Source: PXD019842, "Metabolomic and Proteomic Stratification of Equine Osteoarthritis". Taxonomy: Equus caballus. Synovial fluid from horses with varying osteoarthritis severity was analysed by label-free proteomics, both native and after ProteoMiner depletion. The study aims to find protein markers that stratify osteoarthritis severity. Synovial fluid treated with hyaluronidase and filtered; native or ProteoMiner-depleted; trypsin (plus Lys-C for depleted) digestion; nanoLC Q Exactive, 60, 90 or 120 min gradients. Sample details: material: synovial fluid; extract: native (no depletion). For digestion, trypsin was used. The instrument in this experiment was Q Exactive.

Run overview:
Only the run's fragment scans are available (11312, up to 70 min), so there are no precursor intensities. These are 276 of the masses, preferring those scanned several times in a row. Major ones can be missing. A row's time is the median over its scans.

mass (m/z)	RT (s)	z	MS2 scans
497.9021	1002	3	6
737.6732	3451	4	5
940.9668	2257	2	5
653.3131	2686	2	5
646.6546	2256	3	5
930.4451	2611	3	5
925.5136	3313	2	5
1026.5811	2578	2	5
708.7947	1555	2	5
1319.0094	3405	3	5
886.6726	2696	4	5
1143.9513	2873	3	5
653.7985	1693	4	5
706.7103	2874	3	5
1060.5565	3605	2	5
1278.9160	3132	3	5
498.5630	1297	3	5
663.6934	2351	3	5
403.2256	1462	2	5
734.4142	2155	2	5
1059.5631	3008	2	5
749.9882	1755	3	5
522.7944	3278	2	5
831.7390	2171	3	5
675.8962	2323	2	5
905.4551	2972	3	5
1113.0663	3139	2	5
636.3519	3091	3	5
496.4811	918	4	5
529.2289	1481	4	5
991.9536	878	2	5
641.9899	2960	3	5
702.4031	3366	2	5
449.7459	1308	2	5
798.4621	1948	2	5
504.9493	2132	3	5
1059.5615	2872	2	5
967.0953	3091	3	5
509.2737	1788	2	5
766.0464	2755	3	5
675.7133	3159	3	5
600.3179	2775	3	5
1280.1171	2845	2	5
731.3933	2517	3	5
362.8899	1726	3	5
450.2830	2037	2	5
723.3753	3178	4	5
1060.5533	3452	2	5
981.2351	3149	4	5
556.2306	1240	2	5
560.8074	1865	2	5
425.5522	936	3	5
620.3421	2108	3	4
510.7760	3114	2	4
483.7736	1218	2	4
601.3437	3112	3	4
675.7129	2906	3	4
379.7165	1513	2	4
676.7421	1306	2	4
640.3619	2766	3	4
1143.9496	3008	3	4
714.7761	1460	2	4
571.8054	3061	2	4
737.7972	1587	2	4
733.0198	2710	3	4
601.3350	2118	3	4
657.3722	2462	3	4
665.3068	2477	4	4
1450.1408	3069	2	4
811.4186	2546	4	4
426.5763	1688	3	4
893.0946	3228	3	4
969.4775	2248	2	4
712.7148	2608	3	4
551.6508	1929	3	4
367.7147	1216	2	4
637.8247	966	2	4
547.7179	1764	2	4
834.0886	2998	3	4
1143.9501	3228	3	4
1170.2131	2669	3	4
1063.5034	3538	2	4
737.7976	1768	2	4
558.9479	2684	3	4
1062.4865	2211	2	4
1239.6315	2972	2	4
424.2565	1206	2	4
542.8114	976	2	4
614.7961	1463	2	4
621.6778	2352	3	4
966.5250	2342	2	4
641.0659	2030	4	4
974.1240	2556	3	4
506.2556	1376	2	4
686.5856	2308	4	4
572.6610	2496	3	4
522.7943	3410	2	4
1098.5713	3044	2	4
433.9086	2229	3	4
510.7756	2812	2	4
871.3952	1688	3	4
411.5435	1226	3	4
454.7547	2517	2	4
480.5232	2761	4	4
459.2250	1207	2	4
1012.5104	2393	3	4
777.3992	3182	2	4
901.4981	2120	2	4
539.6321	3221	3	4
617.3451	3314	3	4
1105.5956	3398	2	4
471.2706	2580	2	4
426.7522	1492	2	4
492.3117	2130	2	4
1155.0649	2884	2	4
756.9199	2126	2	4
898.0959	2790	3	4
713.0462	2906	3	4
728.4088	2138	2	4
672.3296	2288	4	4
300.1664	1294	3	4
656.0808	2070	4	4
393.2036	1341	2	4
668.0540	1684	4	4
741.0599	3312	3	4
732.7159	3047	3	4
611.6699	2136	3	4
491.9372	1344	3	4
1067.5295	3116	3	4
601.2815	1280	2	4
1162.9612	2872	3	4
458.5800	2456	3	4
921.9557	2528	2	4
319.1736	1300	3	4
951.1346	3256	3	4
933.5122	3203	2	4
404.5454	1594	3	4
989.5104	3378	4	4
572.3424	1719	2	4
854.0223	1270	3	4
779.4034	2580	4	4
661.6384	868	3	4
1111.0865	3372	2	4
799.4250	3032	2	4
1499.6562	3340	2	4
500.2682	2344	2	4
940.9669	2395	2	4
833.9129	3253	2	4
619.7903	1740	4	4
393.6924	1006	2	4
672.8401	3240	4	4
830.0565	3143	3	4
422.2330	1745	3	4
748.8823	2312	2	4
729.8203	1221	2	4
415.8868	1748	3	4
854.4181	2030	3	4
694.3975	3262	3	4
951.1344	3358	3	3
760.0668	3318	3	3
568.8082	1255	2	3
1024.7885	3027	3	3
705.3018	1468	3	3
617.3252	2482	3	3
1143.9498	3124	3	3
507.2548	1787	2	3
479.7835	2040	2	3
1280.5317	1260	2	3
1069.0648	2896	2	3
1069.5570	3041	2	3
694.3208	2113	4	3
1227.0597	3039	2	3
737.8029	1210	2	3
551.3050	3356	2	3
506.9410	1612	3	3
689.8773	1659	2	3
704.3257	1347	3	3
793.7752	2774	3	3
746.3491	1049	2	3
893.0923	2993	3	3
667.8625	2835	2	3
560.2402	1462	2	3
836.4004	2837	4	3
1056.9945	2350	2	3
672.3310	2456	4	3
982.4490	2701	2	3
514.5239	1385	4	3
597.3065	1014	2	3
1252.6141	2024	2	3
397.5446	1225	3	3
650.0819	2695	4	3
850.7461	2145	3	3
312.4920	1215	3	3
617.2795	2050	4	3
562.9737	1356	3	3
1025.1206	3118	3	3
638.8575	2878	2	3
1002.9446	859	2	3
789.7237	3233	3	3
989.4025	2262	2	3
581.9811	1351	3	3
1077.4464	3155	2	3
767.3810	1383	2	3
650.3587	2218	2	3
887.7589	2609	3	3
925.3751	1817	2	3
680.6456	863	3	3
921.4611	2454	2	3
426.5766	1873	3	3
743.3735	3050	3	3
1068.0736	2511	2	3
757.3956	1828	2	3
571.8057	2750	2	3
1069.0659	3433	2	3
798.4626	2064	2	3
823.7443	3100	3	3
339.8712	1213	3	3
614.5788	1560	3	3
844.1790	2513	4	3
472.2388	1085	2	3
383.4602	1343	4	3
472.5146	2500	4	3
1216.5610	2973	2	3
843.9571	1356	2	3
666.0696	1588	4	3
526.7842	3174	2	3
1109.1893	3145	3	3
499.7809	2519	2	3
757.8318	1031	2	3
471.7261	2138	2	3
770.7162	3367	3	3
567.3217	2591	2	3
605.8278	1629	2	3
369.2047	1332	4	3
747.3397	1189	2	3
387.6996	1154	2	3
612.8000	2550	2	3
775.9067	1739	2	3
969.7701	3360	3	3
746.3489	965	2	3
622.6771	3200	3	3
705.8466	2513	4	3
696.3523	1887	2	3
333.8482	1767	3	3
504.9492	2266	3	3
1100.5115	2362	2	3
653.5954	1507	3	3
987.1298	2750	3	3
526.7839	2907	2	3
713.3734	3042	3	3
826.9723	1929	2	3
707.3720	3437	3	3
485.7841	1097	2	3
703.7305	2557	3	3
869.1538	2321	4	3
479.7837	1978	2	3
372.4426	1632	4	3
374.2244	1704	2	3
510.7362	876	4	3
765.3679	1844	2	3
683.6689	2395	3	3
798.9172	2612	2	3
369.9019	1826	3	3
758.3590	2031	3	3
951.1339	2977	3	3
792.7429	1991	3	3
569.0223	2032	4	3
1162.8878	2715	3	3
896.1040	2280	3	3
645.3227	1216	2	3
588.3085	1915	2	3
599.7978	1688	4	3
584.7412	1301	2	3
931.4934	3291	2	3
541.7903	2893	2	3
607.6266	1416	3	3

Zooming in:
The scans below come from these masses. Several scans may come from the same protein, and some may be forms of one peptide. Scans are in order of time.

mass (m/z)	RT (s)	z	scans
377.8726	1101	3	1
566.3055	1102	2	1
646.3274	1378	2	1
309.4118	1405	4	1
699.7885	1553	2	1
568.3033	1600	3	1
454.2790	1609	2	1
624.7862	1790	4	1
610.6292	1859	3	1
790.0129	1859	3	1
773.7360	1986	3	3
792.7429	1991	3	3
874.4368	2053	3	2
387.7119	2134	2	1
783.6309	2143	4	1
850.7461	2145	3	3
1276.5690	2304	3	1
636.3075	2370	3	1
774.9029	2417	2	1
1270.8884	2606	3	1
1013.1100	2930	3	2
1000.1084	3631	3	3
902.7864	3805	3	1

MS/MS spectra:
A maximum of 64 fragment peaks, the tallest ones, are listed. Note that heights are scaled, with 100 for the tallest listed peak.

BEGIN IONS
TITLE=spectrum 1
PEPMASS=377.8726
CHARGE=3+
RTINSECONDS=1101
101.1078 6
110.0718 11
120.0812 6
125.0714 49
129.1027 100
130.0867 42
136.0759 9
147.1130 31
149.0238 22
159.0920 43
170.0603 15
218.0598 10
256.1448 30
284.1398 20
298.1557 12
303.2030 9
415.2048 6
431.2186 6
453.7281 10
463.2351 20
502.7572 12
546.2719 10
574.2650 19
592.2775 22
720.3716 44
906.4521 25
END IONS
Assigned peaks: 147.1130: y1; 303.2030: y3; 463.2351: y4; 592.2775: y5; 720.3716: y6; 906.4521: y7; 453.7281: y7^2; 415.2048: b6^2; 129.1027: y1-H2O; 130.0867: y1-NH3; 574.2650: y5-H2O; 101.1078: a1; 218.0598: C(+57.02)G internal; 256.1448: PW-CO internal; 284.1398: PW internal; 159.0920: imm W
Proposed peptides:
* KPWKEC(+57.02)GVK (99%)
Protein: Fetuin B (FETUB, F6RRV1)

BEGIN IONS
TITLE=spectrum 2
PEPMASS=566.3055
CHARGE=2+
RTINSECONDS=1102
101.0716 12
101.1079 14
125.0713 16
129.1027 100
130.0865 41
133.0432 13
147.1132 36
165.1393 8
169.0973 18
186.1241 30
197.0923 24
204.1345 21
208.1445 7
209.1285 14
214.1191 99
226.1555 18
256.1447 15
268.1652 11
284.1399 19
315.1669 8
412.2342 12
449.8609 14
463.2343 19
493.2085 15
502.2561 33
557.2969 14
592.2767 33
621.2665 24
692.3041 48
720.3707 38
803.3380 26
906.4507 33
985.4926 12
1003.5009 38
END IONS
The same neutral mass as scan 1, at another charge and at about the same time. Shared peaks include scan 1's y1, y4, y5, y6 and y7.
Assigned peaks: 147.1132: y1; 463.2343: y4; 592.2767: y5; 720.3707: y6; 906.4507: y7; 1003.5009: y8; 502.2561: y8^2; 226.1555: b2; 412.2342: b3; 985.4926: b8; 129.1027: y1-H2O; 130.0865: y1-NH3; 208.1445: b2-H2O; 209.1285: b2-NH3; 101.1079: a1; 557.2969: precursor-H2O^2; 256.1447: PW-CO internal; 284.1399: PW internal; 133.0432: imm C(cam)
Proposed peptides:
* KPWKEC(+57.02)GVK (99%)
Protein: Fetuin B (FETUB, F6RRV1)

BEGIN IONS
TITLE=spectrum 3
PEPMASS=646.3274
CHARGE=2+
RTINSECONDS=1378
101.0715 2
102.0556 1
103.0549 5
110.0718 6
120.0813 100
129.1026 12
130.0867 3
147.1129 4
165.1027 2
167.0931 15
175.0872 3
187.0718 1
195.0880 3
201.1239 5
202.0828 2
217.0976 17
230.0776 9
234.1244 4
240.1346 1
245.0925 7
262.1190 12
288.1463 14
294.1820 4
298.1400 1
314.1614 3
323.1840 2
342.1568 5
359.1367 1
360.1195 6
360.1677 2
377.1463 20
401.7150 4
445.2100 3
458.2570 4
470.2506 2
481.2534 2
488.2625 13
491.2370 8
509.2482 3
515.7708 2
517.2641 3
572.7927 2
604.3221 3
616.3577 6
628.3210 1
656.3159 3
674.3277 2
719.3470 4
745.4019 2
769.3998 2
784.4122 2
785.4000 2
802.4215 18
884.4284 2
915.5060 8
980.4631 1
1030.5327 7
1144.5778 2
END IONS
Assigned peaks: 147.1129: y1; 294.1820: y2; 488.2625: y3; 616.3577: y4; 745.4019: y5; 802.4215: y6; 401.7150: y6^2; 915.5060: y7; 458.2570: y7^2; 1030.5327: y8; 515.7708: y8^2; 1144.5778: y9; 572.7927: y9^2; 262.1190: b2; 377.1463: b3; 129.1026: y1-H2O; 130.0867: y1-NH3; 470.2506: y3-H2O; 784.4122: y6-H2O; 785.4000: y6-NH3; 245.0925: b2-NH3; 359.1367: b3-H2O; 360.1195: b3-NH3; 980.4631: b8-H2O; 234.1244: a2; 187.0718: GE internal; 202.0828: ND-CO internal; 230.0776: ND internal; 314.1614: H(+57.02)F-CO internal; 323.1840: KH(+57.02) internal; 342.1568: H(+57.02)F internal; 509.2482: GEKH(+57.02) internal; 102.0556: imm E; 110.0718: imm H; 120.0813: imm F
Proposed peptides:
* FNDLGEKH(+57.02)FK (75%)
Protein: Albumin (ALB, P35747), if the peptide is right

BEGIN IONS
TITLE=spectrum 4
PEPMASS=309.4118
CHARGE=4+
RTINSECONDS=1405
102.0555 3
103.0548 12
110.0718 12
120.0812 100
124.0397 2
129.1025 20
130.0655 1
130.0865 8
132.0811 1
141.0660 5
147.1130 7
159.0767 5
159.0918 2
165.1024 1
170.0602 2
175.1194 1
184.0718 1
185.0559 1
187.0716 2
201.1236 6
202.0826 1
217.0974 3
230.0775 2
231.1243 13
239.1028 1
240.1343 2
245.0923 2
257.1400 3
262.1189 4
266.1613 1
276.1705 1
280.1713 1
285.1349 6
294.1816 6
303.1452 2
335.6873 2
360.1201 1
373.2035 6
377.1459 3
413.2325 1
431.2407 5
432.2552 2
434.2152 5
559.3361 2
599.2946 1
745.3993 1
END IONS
Assigned peaks: 147.1130: y1; 294.1816: y2; 431.2407: y3; 559.3361: y4; 280.1713: y4^2; 745.3993: y6; 373.2035: y6^2; 262.1189: b2; 377.1459: b3; 129.1025: y1-H2O; 130.0865: y1-NH3; 276.1705: y2-H2O; 413.2325: y3-H2O; 335.6873: y5-H2O^2; 245.0923: b2-NH3; 360.1201: b3-NH3; 159.0767: GE-CO internal; 187.0716: GE internal; 202.0826: ND-CO internal; 230.0775: ND internal; 257.1400: HF-CO internal; 266.1613: KH internal; 285.1349: HF internal; 102.0555: imm E; 110.0718: imm H; 120.0812: imm F
Proposed peptides:
* FNDLGEKHFK (99%)
Protein: Albumin (ALB, P35747)

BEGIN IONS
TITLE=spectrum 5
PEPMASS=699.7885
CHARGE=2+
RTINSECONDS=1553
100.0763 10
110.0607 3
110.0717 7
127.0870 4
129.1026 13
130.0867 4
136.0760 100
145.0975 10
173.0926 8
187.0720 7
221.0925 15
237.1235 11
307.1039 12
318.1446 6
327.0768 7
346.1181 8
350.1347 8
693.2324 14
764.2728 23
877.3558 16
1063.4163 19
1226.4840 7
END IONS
Assigned peaks: 693.2324: y5; 764.2728: y6; 877.3558: y7; 1063.4163: y9; 1226.4840: y10; 173.0926: b2; 129.1026: y1-H2O; 130.0867: y1-NH3; 318.1446: b3-H2O; 145.0975: a2; 187.0720: GE internal; 221.0925: YG internal; 350.1347: YGE internal; 136.0760: imm Y
Proposed peptides:
* ATYGELAD(-18.01)C(+57.02)C(+57.02)EK (30%)
* ATYGELADC(+57.02)C(+57.02)E(-18.01)K (10%)
The doubt is over which residue is modified.
Protein: Albumin (ALB, P35747), if the peptide is right

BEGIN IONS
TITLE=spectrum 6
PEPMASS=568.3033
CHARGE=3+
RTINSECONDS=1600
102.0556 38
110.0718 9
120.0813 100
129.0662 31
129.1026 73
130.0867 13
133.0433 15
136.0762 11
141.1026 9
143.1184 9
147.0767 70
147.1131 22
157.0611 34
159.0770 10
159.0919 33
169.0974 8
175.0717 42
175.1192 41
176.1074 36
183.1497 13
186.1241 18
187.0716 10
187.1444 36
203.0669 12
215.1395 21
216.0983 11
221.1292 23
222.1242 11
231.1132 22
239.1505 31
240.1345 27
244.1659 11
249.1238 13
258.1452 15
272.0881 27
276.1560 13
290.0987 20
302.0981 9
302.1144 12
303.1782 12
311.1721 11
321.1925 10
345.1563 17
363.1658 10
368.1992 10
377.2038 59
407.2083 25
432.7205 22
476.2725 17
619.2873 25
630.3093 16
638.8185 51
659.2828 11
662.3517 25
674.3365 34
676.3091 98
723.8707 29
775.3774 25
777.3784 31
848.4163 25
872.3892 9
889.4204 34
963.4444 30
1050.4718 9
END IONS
Assigned peaks: 175.1192: y1; 303.1782: y3; 368.1992: y6^2; 432.7205: y7^2; 638.8185: y11^2; 674.3365: y12^2; 723.8707: y13^2; 630.3093: y11-NH3^2; 239.1505: b2-H2O; 240.1345: b2-NH3; 102.0556: imm E; 120.0813: imm F
Proposed peptides:
* QKVAPLSDEFREGAR (99%)
Protein: Apolipoprotein A-I (APOA1, A0A3Q2KK07)
Probably co-isolated: SSDADWVTEK, 2+, precursor 569.26. Ions: 147.1131: y1; 175.0717: b2; 276.1560: y2; 290.0987: b3; 377.2038: y3; 476.2725: y4; 662.3517: y5; 777.3784: y6; 848.4163: y7; 963.4444: y8; 1050.4718: y9

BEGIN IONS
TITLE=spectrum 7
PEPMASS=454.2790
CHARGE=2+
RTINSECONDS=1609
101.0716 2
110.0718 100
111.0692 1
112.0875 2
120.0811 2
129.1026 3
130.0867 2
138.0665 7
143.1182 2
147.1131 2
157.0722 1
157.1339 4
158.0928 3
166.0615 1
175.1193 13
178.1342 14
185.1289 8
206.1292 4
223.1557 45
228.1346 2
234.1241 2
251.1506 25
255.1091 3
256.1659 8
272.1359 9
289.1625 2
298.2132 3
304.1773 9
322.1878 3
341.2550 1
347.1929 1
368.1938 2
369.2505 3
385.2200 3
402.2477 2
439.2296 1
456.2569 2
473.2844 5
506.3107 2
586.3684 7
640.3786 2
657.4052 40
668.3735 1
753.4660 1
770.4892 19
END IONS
Assigned peaks: 175.1193: y1; 289.1625: y2; 402.2477: y3; 473.2844: y4; 586.3684: y5; 657.4052: y6; 770.4892: y7; 251.1506: b2; 322.1878: b3; 506.3107: b5; 158.0928: y1-NH3; 272.1359: y2-NH3; 385.2200: y3-NH3; 456.2569: y4-NH3; 640.3786: y6-NH3; 753.4660: y7-NH3; 304.1773: b3-H2O; 223.1557: a2; 157.1339: LA-CO internal; 185.1289: LA internal; 228.1346: LN internal; 256.1659: ALA internal; 298.2132: LAL internal; 369.2505: LALA internal; 110.0718: imm H; 112.0875: imm R-NH3
Proposed peptides:
* HLALALNR (99%)
Protein: Albumin (ALB, P35747)

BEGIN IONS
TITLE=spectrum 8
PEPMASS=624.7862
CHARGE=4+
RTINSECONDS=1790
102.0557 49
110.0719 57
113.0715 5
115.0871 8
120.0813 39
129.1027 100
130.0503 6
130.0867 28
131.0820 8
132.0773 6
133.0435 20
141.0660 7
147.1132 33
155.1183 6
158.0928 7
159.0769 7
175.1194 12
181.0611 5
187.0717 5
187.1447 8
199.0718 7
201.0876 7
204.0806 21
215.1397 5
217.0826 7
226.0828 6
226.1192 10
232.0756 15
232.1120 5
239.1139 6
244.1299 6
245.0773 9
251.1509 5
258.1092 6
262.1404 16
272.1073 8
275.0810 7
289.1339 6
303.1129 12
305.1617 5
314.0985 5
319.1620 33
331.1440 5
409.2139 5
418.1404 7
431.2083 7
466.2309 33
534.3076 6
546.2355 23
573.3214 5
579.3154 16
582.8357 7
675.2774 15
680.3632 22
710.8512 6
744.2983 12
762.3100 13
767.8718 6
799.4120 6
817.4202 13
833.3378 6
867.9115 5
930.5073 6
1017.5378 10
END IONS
Assigned peaks: 147.1132: y1; 262.1404: y2; 319.1620: y3; 466.2309: y4; 579.3154: y5; 680.3632: y6; 817.4202: y7; 409.2139: y7^2; 930.5073: y8; 1017.5378: y9; 573.3214: y10^2; 710.8512: y12^2; 767.8718: y13^2; 867.9115: y15^2; 289.1339: b2; 431.2083: b4; 546.2355: b5; 675.2774: b6; 762.3100: b7; 129.1027: y1-H2O; 130.0867: y1-NH3; 244.1299: y2-H2O; 799.4120: y7-H2O; 272.1073: b2-NH3; 744.2983: b7-H2O; 131.0820: SA-CO internal; 141.0660: SA-H2O internal; 159.0769: SA internal; 187.0717: AD internal; 187.1447: TL-CO internal; 199.0718: ES-H2O internal; 201.0876: AE internal; 204.0806: C(+57.02)A-CO internal; 215.1397: TL internal; 217.0826: ES internal; 232.0756: C(+57.02)A internal; 239.1139: HT internal; 245.0773: DE internal; 251.1509: LH internal; 258.1092: AAD internal; 275.0810: NC(+57.02) internal; 303.1129: C(+57.02)AA internal; 418.1404: C(+57.02)AAD internal; 102.0557: imm E; 110.0719: imm H; 120.0813: imm F; 133.0435: imm C(cam)
Proposed peptides:
* KC(+57.02)AADESAENC(+57.02)DKSLHTLFGDK (99%)
Protein: Albumin (ALB, P35747)

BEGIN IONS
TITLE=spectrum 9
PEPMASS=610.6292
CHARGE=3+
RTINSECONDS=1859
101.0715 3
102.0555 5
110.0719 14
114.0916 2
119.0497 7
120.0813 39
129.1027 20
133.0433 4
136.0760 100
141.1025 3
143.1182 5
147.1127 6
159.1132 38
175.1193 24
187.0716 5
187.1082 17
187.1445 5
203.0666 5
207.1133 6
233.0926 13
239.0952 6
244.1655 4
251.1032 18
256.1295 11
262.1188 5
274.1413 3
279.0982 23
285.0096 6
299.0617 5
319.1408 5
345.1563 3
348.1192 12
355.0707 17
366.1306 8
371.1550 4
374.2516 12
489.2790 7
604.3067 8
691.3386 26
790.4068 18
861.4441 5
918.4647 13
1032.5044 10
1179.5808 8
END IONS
Assigned peaks: 175.1193: y1; 374.2516: y3; 489.2790: y4; 604.3067: y5; 691.3386: y6; 790.4068: y7; 861.4441: y8; 918.4647: y9; 1032.5044: y10; 1179.5808: y11; 279.0982: b2; 366.1306: b3; 348.1192: b3-H2O; 251.1032: a2; 159.1132: SV-CO internal; 187.0716: DA internal; 187.1082: SV internal; 203.0666: DS internal; 256.1295: SVS-H2O internal; 262.1188: FN internal; 274.1413: SVS internal; 319.1408: FNG internal; 120.0813: imm F; 136.0760: imm Y
Proposed peptides:
* YDSVSVFNGAVSDDAKR (99%)
Protein: Procollagen C-endopeptidase enhancer (PCOLCE, F6WZ69)

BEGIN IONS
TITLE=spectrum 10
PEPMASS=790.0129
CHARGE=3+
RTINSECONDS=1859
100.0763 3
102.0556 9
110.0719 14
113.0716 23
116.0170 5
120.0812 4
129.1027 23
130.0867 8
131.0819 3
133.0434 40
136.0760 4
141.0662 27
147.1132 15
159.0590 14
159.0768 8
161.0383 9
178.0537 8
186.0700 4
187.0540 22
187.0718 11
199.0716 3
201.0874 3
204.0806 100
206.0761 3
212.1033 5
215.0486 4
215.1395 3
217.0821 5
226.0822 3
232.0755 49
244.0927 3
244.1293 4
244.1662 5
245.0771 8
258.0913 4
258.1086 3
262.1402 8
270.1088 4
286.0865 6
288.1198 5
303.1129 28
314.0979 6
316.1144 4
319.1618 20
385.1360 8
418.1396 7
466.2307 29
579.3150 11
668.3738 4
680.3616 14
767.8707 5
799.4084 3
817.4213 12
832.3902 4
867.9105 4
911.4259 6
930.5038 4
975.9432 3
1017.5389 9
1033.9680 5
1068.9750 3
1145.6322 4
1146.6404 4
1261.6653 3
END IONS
Relative to scan 8, the neutral mass is about 128.10 Da lighter. Recurring here: scan 8's y4, y5, y6, y7, y8, y9, y13^2 and y15^2. Moved by the same mass: scan 8's b4 to 303.1129 (b3 here), b5 to 418.1396 (b4 here).
Assigned peaks: 147.1132: y1; 262.1402: y2; 319.1618: y3; 466.2307: y4; 579.3150: y5; 680.3616: y6; 817.4213: y7; 930.5038: y8; 1017.5389: y9; 1145.6322: y10; 767.8707: y13^2; 832.3902: y14^2; 867.9105: y15^2; 911.4259: y16^2; 975.9432: y17^2; 1068.9750: y19^2; 232.0755: b2; 303.1129: b3; 418.1396: b4; 129.1027: y1-H2O; 130.0867: y1-NH3; 244.1293: y2-H2O; 799.4084: y7-H2O; 133.0434: a1; 204.0806: a2; 131.0819: SA-CO internal; 141.0662: SA-H2O internal; 159.0768: SA internal; 187.0718: AD internal; 199.0716: ES-H2O internal; 201.0874: AE internal; 215.1395: TL internal; 217.0821: ES internal; 226.0822: EN-H2O internal; 244.0927: EN internal; 245.0771: DE internal; 258.1086: AAD internal; 270.1088: ESA-H2O internal; 288.1198: ESA internal; 316.1144: ADE internal; 102.0556: imm E; 110.0719: imm H; 120.0812: imm F; 1146.6404: y10 M+1
Proposed peptides:
* C(+57.02)AADESAENC(+57.02)DKSLHTLFGDK (99%)
Protein: Albumin (ALB, P35747)

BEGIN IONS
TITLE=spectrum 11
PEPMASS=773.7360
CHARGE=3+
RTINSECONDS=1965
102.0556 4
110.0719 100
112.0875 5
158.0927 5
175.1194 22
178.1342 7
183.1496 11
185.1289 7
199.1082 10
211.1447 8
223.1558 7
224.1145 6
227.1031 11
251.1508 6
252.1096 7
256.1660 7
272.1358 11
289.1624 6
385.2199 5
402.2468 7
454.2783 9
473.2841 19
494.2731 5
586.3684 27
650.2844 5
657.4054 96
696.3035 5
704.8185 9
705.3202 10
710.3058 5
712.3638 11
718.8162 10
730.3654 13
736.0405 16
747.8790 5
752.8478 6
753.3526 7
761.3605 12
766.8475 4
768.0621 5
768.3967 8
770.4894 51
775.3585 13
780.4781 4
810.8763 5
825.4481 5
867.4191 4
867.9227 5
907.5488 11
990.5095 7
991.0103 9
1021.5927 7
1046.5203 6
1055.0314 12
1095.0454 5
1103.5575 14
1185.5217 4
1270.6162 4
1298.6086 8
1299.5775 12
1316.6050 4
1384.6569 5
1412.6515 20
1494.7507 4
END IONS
Against scan 7, the neutral mass is about 1411.64 Da heavier. Recurring here: that scan's y1, y2, y3, y4, y5, y6 and y7.
Assigned peaks: 175.1194: y1; 289.1624: y2; 402.2468: y3; 473.2841: y4; 586.3684: y5; 657.4054: y6; 770.4894: y7; 907.5488: y8; 454.2783: y8^2; 1021.5927: y9; 1494.7507: y13; 747.8790: y13^2; 990.5095: y17^2; 1055.0314: y18^2; 1103.5575: y19^2; 736.0405: y19^3; 211.1447: b2; 712.3638: b6; 825.4481: b7; 1298.6086: b11; 1412.6515: b12; 775.3585: b13^2; 867.4191: b15^2; 158.0927: y1-NH3; 272.1358: y2-NH3; 385.2199: y3-NH3; 1046.5203: y18-NH3^2; 1095.0454: y19-NH3^2; 766.8475: b13-NH3^2; 183.1496: a2; 1270.6162: a11; 1384.6569: a12; 768.0621: precursor-NH3^3; 185.1289: LA internal; 199.1082: PE-CO internal; 223.1558: HL-CO internal; 224.1145: NH-CO internal; 227.1031: PE internal; 251.1508: HL internal; 252.1096: NH internal; 256.1660: ALA internal; 102.0556: imm E; 110.0719: imm H; 112.0875: imm R-NH3; 768.3967: precursor-NH3^3 M+1; 867.9227: b15^2 M+1; 991.0103: y17^2 M+1
Proposed peptides:
* LPESERLPC(+57.02)SENHLALALNR (99%)
Protein: Albumin (ALB, P35747)

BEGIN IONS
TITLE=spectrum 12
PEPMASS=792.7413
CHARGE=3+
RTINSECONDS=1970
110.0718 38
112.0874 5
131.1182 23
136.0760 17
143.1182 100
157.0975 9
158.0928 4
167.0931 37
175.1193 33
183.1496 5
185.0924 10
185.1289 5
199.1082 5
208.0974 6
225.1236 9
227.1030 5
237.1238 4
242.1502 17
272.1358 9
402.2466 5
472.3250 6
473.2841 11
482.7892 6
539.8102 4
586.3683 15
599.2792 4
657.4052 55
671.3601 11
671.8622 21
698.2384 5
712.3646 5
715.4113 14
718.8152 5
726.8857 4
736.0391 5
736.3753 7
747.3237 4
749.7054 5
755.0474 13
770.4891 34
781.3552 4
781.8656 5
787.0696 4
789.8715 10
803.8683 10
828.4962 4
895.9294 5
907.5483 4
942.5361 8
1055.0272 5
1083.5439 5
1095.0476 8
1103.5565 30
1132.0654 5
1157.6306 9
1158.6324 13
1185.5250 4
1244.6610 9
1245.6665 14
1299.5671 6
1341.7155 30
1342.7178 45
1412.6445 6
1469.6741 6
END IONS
Assigned peaks: -
Proposed peptides: not identified

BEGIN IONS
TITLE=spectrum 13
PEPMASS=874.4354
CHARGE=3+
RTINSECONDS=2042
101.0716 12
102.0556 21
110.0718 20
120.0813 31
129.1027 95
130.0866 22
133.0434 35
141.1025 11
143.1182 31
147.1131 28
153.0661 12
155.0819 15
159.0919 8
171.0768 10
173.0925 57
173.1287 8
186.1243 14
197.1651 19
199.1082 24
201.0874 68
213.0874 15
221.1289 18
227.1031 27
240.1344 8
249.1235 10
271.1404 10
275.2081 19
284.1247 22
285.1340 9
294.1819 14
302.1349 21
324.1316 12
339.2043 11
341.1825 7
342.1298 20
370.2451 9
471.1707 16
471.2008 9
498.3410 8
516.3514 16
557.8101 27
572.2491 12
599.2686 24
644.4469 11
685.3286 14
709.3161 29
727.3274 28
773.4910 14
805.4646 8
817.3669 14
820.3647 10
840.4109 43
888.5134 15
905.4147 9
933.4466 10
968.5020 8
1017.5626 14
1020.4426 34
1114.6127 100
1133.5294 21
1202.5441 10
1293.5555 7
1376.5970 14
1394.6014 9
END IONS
Assigned peaks: 147.1131: y1; 275.2081: y2; 516.3514: y4; 644.4469: y5; 773.4910: y6; 888.5134: y7; 1017.5626: y8; 1114.6127: y9; 557.8101: y9^2; 201.0874: b2; 302.1349: b3; 905.4147: b8; 1020.4426: b9; 1133.5294: b10; 1293.5555: b11; 1394.6014: b12; 129.1027: y1-H2O; 130.0866: y1-NH3; 498.3410: y4-H2O; 284.1247: b3-H2O; 1376.5970: b12-H2O; 173.0925: a2; 199.1082: PE-CO internal; 221.1289: TF-CO internal; 227.1031: PE internal; 249.1235: TF internal; 285.1340: FH internal; 324.1316: HAD internal; 342.1298: PED internal; 370.2451: KQI internal; 471.1707: PEDE internal; 471.2008: FHAD internal; 599.2686: PEDEK internal; 727.3274: PEDEKQ internal; 101.0716: imm Q; 102.0556: imm E; 110.0718: imm H; 120.0813: imm F; 133.0434: imm C(cam)
Proposed peptides:
* AETFTFHADIC(+57.02)TLPEDEKQIKK (99%)
Protein: Albumin (ALB, P35747)

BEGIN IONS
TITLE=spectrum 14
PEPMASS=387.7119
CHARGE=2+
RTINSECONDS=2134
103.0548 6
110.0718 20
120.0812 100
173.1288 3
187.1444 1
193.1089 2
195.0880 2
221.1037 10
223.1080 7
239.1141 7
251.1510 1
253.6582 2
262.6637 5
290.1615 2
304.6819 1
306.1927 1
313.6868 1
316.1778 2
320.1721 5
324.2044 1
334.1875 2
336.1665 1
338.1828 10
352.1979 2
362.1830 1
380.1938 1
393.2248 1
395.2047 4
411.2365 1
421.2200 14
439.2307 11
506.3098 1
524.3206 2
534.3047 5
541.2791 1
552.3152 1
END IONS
Assigned peaks: 223.1080: y2; 338.1828: b3; 439.2307: b4; 552.3152: b5; 320.1721: b3-H2O; 421.2200: b4-H2O; 534.3047: b5-H2O; 173.1288: a2; 411.2365: a4; 524.3206: a5; 221.1037: HT-H2O internal; 239.1141: HT internal; 251.1510: LH internal; 334.1875: LHT-H2O internal; 352.1979: LHT internal; 110.0718: imm H; 120.0812: imm F
Proposed peptides:
* SLHTLFG (75%)
Protein: Albumin (ALB, P35747), if the peptide is right

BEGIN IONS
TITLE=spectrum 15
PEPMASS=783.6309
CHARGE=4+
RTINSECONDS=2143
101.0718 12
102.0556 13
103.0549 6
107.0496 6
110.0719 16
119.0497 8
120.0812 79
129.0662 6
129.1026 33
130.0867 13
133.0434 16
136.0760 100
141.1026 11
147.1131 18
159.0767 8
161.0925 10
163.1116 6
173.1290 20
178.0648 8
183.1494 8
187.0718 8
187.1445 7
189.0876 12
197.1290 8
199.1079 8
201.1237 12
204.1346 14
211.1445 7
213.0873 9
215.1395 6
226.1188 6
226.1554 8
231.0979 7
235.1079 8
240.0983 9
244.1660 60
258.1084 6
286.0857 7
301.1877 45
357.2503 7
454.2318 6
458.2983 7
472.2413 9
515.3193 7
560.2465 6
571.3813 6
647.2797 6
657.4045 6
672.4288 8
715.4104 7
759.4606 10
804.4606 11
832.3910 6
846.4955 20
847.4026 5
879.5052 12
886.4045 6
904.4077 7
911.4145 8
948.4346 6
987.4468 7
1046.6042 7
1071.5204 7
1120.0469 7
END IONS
Assigned peaks: -
Proposed peptides: unassigned

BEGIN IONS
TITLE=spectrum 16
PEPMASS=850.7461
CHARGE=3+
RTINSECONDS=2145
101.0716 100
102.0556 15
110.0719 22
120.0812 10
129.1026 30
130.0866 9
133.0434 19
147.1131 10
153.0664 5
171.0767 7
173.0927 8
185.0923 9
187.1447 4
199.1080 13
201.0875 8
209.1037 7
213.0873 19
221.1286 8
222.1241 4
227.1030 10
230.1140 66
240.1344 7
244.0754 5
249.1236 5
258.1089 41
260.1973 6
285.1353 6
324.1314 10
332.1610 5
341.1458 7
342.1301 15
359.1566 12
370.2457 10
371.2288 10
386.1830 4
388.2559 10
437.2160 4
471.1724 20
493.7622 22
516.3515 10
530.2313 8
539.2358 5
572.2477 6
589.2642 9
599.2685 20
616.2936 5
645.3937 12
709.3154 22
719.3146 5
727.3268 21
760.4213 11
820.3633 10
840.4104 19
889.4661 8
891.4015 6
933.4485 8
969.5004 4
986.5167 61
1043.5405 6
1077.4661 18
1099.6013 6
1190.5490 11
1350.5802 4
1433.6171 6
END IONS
Assigned peaks: 147.1131: y1; 260.1973: y2; 388.2559: y3; 516.3515: y4; 645.3937: y5; 760.4213: y6; 889.4661: y7; 986.5167: y8; 493.7622: y8^2; 1099.6013: y9; 258.1089: b2; 359.1566: b3; 891.4015: b7; 1077.4661: b9; 539.2358: b9^2; 1190.5490: b10; 1350.5802: b11; 129.1026: y1-H2O; 130.0866: y1-NH3; 370.2457: y3-H2O; 371.2288: y3-NH3; 341.1458: b3-H2O; 589.2642: b5-H2O; 530.2313: b9-H2O^2; 1433.6171: b12-H2O; 101.0716: a1; 230.1140: a2; 199.1080: PE-CO internal; 209.1037: HA internal; 221.1286: TF-CO internal; 227.1030: PE internal; 249.1236: TF internal; 285.1353: FH internal; 324.1314: HAD internal; 342.1301: PED internal; 386.1830: TFH internal; 437.2160: HADI internal; 471.1724: PEDE internal; 599.2685: PEDEK internal; 727.3268: PEDEKQ internal; 102.0556: imm E; 110.0719: imm H; 120.0812: imm F; 133.0434: imm C(cam)
Proposed peptides:
* (+57.02)-AETFTFHADIC(+57.02)TLPEDEKQIK (55%)
* AE(+57.02)TFTFHADIC(+57.02)TLPEDEKQIK (15%)
The doubt is over which residue is modified.
Protein: Albumin (ALB, P35747), if the peptide is right

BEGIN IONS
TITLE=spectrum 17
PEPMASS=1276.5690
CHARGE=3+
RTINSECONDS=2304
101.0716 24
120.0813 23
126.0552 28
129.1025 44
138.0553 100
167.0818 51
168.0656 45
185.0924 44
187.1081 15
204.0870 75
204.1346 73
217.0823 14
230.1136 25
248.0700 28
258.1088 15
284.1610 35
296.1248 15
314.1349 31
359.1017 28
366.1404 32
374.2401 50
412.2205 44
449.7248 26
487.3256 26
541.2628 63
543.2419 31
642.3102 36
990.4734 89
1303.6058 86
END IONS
Assigned peaks: 204.1346: y2; 374.2401: y4; 487.3256: y5; 990.4734: y9; 1303.6058: y12; 248.0700: b2; 129.1025: y1-H2O; 187.1081: y2-NH3; 359.1017: b3-H2O; 284.1610: VPS internal; 296.1248: PTD-H2O internal; 314.1349: PTD internal; 412.2205: QVPS internal; 541.2628: PSVQE internal; 543.2419: PTDTQ internal; 642.3102: PTDTQV internal; 101.0716: imm Q; 120.0813: imm F
Proposed peptides:
* C(+57.02)SETQQSFSNSSPTDTQVPSVQEPSEPDC(+57.02)MLGIGK (60%)
Protein: Plasminogen (PLG, A0A9L0SQ87), if the peptide is right

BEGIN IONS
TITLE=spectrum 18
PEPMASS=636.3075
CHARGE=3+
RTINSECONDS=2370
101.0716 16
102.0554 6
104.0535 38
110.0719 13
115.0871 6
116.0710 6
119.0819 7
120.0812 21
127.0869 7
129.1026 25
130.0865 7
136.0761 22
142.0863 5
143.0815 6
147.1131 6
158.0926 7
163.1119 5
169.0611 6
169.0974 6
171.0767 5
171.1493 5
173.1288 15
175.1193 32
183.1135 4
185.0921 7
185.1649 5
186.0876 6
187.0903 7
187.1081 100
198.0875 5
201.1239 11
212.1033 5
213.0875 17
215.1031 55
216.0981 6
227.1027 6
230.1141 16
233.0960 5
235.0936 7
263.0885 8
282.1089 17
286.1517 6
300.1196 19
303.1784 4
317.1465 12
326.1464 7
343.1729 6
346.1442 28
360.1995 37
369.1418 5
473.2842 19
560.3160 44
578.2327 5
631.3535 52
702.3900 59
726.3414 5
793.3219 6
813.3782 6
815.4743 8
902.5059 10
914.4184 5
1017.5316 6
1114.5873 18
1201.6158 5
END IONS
Assigned peaks: 175.1193: y1; 303.1784: y2; 360.1995: y3; 473.2842: y4; 560.3160: y5; 631.3535: y6; 702.3900: y7; 815.4743: y8; 902.5059: y9; 1017.5316: y10; 1114.5873: y11; 1201.6158: y12; 215.1031: b2; 346.1442: b3; 578.2327: b5; 793.3219: b7; 158.0926: y1-NH3; 286.1517: y2-NH3; 343.1729: y3-NH3; 187.1081: a2; 115.0871: AA-CO internal; 143.0815: AA internal; 173.1288: SL-CO internal; 183.1135: SL-H2O internal; 185.0921: SP internal; 186.0876: GQ internal; 198.0875: QS-H2O internal; 201.1239: SL internal; 212.1033: TQ-H2O internal; 213.0875: PD internal; 216.0981: QS internal; 230.1141: TQ internal; 233.0960: MT internal; 235.0936: MM-CO internal; 263.0885: MM internal; 282.1089: SPD-H2O internal; 300.1196: SPD internal; 317.1465: TQS internal; 101.0716: imm Q; 104.0535: imm M
Proposed peptides:
* DVMMTQSPDSLAASLGQR (99%)
Protein: Ig-like domain-containing protein (A0A9L0T8T8)

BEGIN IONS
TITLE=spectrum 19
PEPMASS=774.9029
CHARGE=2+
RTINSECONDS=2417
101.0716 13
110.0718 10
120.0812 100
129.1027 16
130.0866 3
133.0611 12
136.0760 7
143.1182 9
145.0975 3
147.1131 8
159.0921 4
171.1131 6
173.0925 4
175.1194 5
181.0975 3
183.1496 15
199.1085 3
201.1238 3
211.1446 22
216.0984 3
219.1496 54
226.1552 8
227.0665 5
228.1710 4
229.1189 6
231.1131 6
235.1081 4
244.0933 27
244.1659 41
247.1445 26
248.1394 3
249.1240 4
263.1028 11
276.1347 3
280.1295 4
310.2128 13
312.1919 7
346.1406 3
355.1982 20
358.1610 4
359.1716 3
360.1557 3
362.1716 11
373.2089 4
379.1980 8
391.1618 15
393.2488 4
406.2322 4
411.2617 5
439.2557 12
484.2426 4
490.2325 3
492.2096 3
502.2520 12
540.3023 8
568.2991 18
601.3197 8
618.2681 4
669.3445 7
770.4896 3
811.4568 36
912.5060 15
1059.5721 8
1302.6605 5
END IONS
Assigned peaks: 147.1131: y1; 244.1659: y2; 373.2089: y3; 502.2520: y4; 601.3197: y5; 811.4568: y7; 406.2322: y7^2; 912.5060: y8; 1059.5721: y9; 1302.6605: y11; 247.1445: b2; 362.1716: b3; 490.2325: b4; 129.1027: y1-H2O; 130.0866: y1-NH3; 226.1552: y2-H2O; 355.1982: y3-H2O; 484.2426: y4-H2O; 219.1496: a2; 171.1131: TP-CO internal; 181.0975: TP-H2O internal; 183.1496: PL-CO internal; 199.1085: TP internal; 201.1238: VE-CO internal; 211.1446: PL internal; 216.0984: DQ-CO internal; 229.1189: VE internal; 231.1131: FT-H2O internal; 235.1081: FD-CO internal; 244.0933: DQ internal; 248.1394: QF-CO internal; 249.1240: FT internal; 263.1028: FD internal; 276.1347: QF internal; 310.2128: PLV internal; 312.1919: TPL internal; 358.1610: VEE internal; 391.1618: FDQ internal; 411.2617: TPLV internal; 439.2557: PLVE internal; 492.2096: DQFT internal; 568.2991: PLVEE internal; 101.0716: imm Q; 120.0812: imm F
Proposed peptides:
* VFDQFTPLVEEPK (99%)
Protein: Albumin (ALB, P35747)

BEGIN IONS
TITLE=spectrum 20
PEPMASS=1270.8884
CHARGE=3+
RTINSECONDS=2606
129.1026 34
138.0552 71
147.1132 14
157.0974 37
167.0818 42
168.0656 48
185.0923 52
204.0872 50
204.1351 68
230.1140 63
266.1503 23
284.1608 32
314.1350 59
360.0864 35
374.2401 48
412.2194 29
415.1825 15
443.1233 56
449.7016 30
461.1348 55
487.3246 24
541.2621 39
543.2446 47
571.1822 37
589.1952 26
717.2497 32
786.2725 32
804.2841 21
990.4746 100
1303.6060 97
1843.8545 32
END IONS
Assigned peaks: 147.1132: y1; 204.1351: y2; 374.2401: y4; 487.3246: y5; 990.4746: y9; 1303.6060: y12; 1843.8545: y17; 360.0864: b3; 461.1348: b4; 589.1952: b5; 717.2497: b6; 804.2841: b7; 129.1026: y1-H2O; 443.1233: b4-H2O; 571.1822: b5-H2O; 786.2725: b7-H2O; 157.0974: SP-CO internal; 167.0818: SP-H2O internal; 185.0923: SP internal; 230.1140: TQ internal; 266.1503: VPS-H2O internal; 284.1608: VPS internal; 314.1350: PTD internal; 412.2194: QVPS internal; 415.1825: PTDT internal; 541.2621: PSVQE internal; 543.2446: PTDTQ internal
Proposed peptides:
* C(+39.99)SETQQSFSNSSPTDTQVPSVQEPSEPDC(+57.02)MLGIGK (40%)
Protein: Plasminogen (PLG, A0A9L0SQ87), if the peptide is right

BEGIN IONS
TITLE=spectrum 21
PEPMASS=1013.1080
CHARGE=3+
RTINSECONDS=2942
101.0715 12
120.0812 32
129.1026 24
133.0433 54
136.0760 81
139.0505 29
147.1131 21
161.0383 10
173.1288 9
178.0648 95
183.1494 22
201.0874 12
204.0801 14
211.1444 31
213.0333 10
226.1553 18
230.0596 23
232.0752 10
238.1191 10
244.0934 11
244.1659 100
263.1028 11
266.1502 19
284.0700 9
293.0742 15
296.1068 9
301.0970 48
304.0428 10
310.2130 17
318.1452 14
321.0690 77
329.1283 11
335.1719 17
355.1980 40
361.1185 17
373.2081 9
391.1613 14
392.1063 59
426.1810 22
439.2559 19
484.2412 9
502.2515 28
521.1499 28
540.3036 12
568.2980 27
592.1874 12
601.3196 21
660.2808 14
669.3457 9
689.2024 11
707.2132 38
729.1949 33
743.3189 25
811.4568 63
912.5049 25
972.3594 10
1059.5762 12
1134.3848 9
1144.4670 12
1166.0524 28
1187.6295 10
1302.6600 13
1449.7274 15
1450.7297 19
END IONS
Assigned peaks: -
Proposed peptides: unknown

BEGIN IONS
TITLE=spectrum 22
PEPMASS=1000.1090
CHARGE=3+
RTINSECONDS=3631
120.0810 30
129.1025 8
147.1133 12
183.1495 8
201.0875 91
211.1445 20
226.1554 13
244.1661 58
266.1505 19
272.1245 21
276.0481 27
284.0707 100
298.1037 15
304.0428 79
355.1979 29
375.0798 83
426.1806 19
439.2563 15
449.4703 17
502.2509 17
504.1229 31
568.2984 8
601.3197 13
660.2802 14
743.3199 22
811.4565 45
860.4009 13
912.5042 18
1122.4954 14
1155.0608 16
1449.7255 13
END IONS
Assigned peaks: 147.1133: y1; 244.1661: y2; 502.2509: y4; 601.3197: y5; 811.4565: y7; 912.5042: y8; 1449.7255: y12; 1155.0608: y20^2; 304.0428: b2; 375.0798: b3; 504.1229: b4; 129.1025: y1-H2O; 226.1554: y2-H2O; 355.1979: y3-H2O; 276.0481: a2; 183.1495: PL-CO internal; 201.0875: AE internal; 211.1445: PL internal; 266.1505: PPA internal; 272.1245: AEA internal; 426.1806: PPAC(+57.02) internal; 439.2563: PLVE internal; 568.2984: PLVEE internal; 660.2802: PPAC(+57.02)YA internal; 120.0810: imm F
Proposed peptides:
* C(+39.99)C(+57.02)AEADPPAC(+57.02)YATVFDQFTPLVEEPK (40%)
Protein: a variant or close relative of Albumin (ALB, P35747), if the peptide is right

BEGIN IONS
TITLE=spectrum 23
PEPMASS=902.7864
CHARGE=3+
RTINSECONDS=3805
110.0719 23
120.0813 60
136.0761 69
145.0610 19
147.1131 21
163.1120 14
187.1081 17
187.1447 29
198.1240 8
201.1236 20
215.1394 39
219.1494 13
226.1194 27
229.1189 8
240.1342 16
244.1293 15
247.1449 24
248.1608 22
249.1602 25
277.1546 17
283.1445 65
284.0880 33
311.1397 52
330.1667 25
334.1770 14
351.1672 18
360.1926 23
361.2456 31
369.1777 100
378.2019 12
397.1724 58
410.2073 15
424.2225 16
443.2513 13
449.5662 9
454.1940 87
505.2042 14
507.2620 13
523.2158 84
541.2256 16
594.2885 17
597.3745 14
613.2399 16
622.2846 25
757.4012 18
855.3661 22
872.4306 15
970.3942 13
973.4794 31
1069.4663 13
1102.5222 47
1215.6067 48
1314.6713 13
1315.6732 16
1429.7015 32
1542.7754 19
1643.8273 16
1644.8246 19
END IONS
Assigned peaks: 147.1131: y1; 248.1608: y2; 361.2456: y3; 597.3745: y5; 757.4012: y6; 872.4306: y7; 973.4794: y8; 1102.5222: y9; 1215.6067: y10; 1314.6713: y11; 1429.7015: y12; 1542.7754: y13; 1643.8273: y14; 284.0880: b3; 397.1724: b4; 454.1940: b5; 541.2256: b6; 523.2158: b6-H2O; 622.2846: b7-H2O; 369.1777: a4; 145.0610: GS internal; 187.1081: SV internal; 187.1447: LT-CO internal; 201.1236: DL-CO internal; 215.1394: LT internal; 219.1494: VF-CO internal; 226.1194: GSV-H2O internal; 229.1189: DL internal; 244.1293: GSV internal; 247.1449: VF internal; 249.1602: YL-CO internal; 277.1546: YL internal; 283.1445: FY-CO internal; 311.1397: FY internal; 330.1667: TLD internal; 334.1770: SVF internal; 360.1926: YLT-H2O internal; 378.2019: YLT internal; 410.2073: VFY internal; 424.2225: FYL internal; 443.2513: LTLD internal; 110.0719: imm H; 120.0813: imm F; 136.0761: imm Y; 1315.6732: y11 M+1; 1644.8246: y14 M+1
Proposed peptides:
* (-17.03)-QGDLGSVFYLTLDVLETDC(+57.02)HVLTK (99%)
Protein: Fetuin B (FETUB, F6RRV1)

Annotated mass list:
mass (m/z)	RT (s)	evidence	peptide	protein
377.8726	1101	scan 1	KPWKEC(+57.02)GVK	FETUB
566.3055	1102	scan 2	KPWKEC(+57.02)GVK	FETUB
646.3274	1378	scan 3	FNDLGEKH(+57.02)FK (uncertain)	ALB, if the peptide is right
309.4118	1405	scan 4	FNDLGEKHFK	ALB
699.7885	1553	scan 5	ATYGELAD(-18.01)C(+57.02)C(+57.02)EK (only a guess)	ALB, if the peptide is right
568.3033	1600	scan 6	QKVAPLSDEFREGAR	APOA1
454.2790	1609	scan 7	HLALALNR	ALB
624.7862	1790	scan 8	KC(+57.02)AADESAENC(+57.02)DKSLHTLFGDK	ALB
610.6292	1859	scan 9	YDSVSVFNGAVSDDAKR	PCOLCE
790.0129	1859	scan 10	C(+57.02)AADESAENC(+57.02)DKSLHTLFGDK	ALB
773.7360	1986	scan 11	LPESERLPC(+57.02)SENHLALALNR	ALB
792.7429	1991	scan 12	unknown	-
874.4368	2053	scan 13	AETFTFHADIC(+57.02)TLPEDEKQIKK	ALB
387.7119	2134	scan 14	SLHTLFG (uncertain)	ALB, if the peptide is right
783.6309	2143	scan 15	unknown	-
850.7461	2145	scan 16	(+57.02)-AETFTFHADIC(+57.02)TLPEDEKQIK (uncertain)	ALB, if the peptide is right
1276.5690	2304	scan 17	C(+57.02)SETQQSFSNSSPTDTQVPSVQEPSEPDC(+57.02)MLGIGK (uncertain)	PLG, if the peptide is right
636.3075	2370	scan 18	DVMMTQSPDSLAASLGQR	Ig-like domain-containing protein (A0A9L0T8T8)
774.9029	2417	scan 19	VFDQFTPLVEEPK	ALB
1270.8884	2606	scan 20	C(+39.99)SETQQSFSNSSPTDTQVPSVQEPSEPDC(+57.02)MLGIGK (only a guess)	PLG, if the peptide is right
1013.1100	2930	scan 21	unknown	-
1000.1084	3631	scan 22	C(+39.99)C(+57.02)AEADPPAC(+57.02)YATVFDQFTPLVEEPK (only a guess)	a variant or close relative of ALB, if the peptide is right
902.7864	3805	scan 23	(-17.03)-QGDLGSVFYLTLDVLETDC(+57.02)HVLTK	FETUB

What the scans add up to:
- Scans 1, 2 and 23: 2 peptides of Fetuin B (FETUB, F6RRV1). These scans cover residues 80-112 of its 371 residues.
- Scans 4, 7, 8, 10, 11, 13 and 19: 7 peptides of Albumin (ALB, P35747). These scans cover residues 35-44, 76-97, 396-408, 463-482 and 527-548 of its 607 residues. Scans 3, 5, 14, 16 and 22 may belong here too.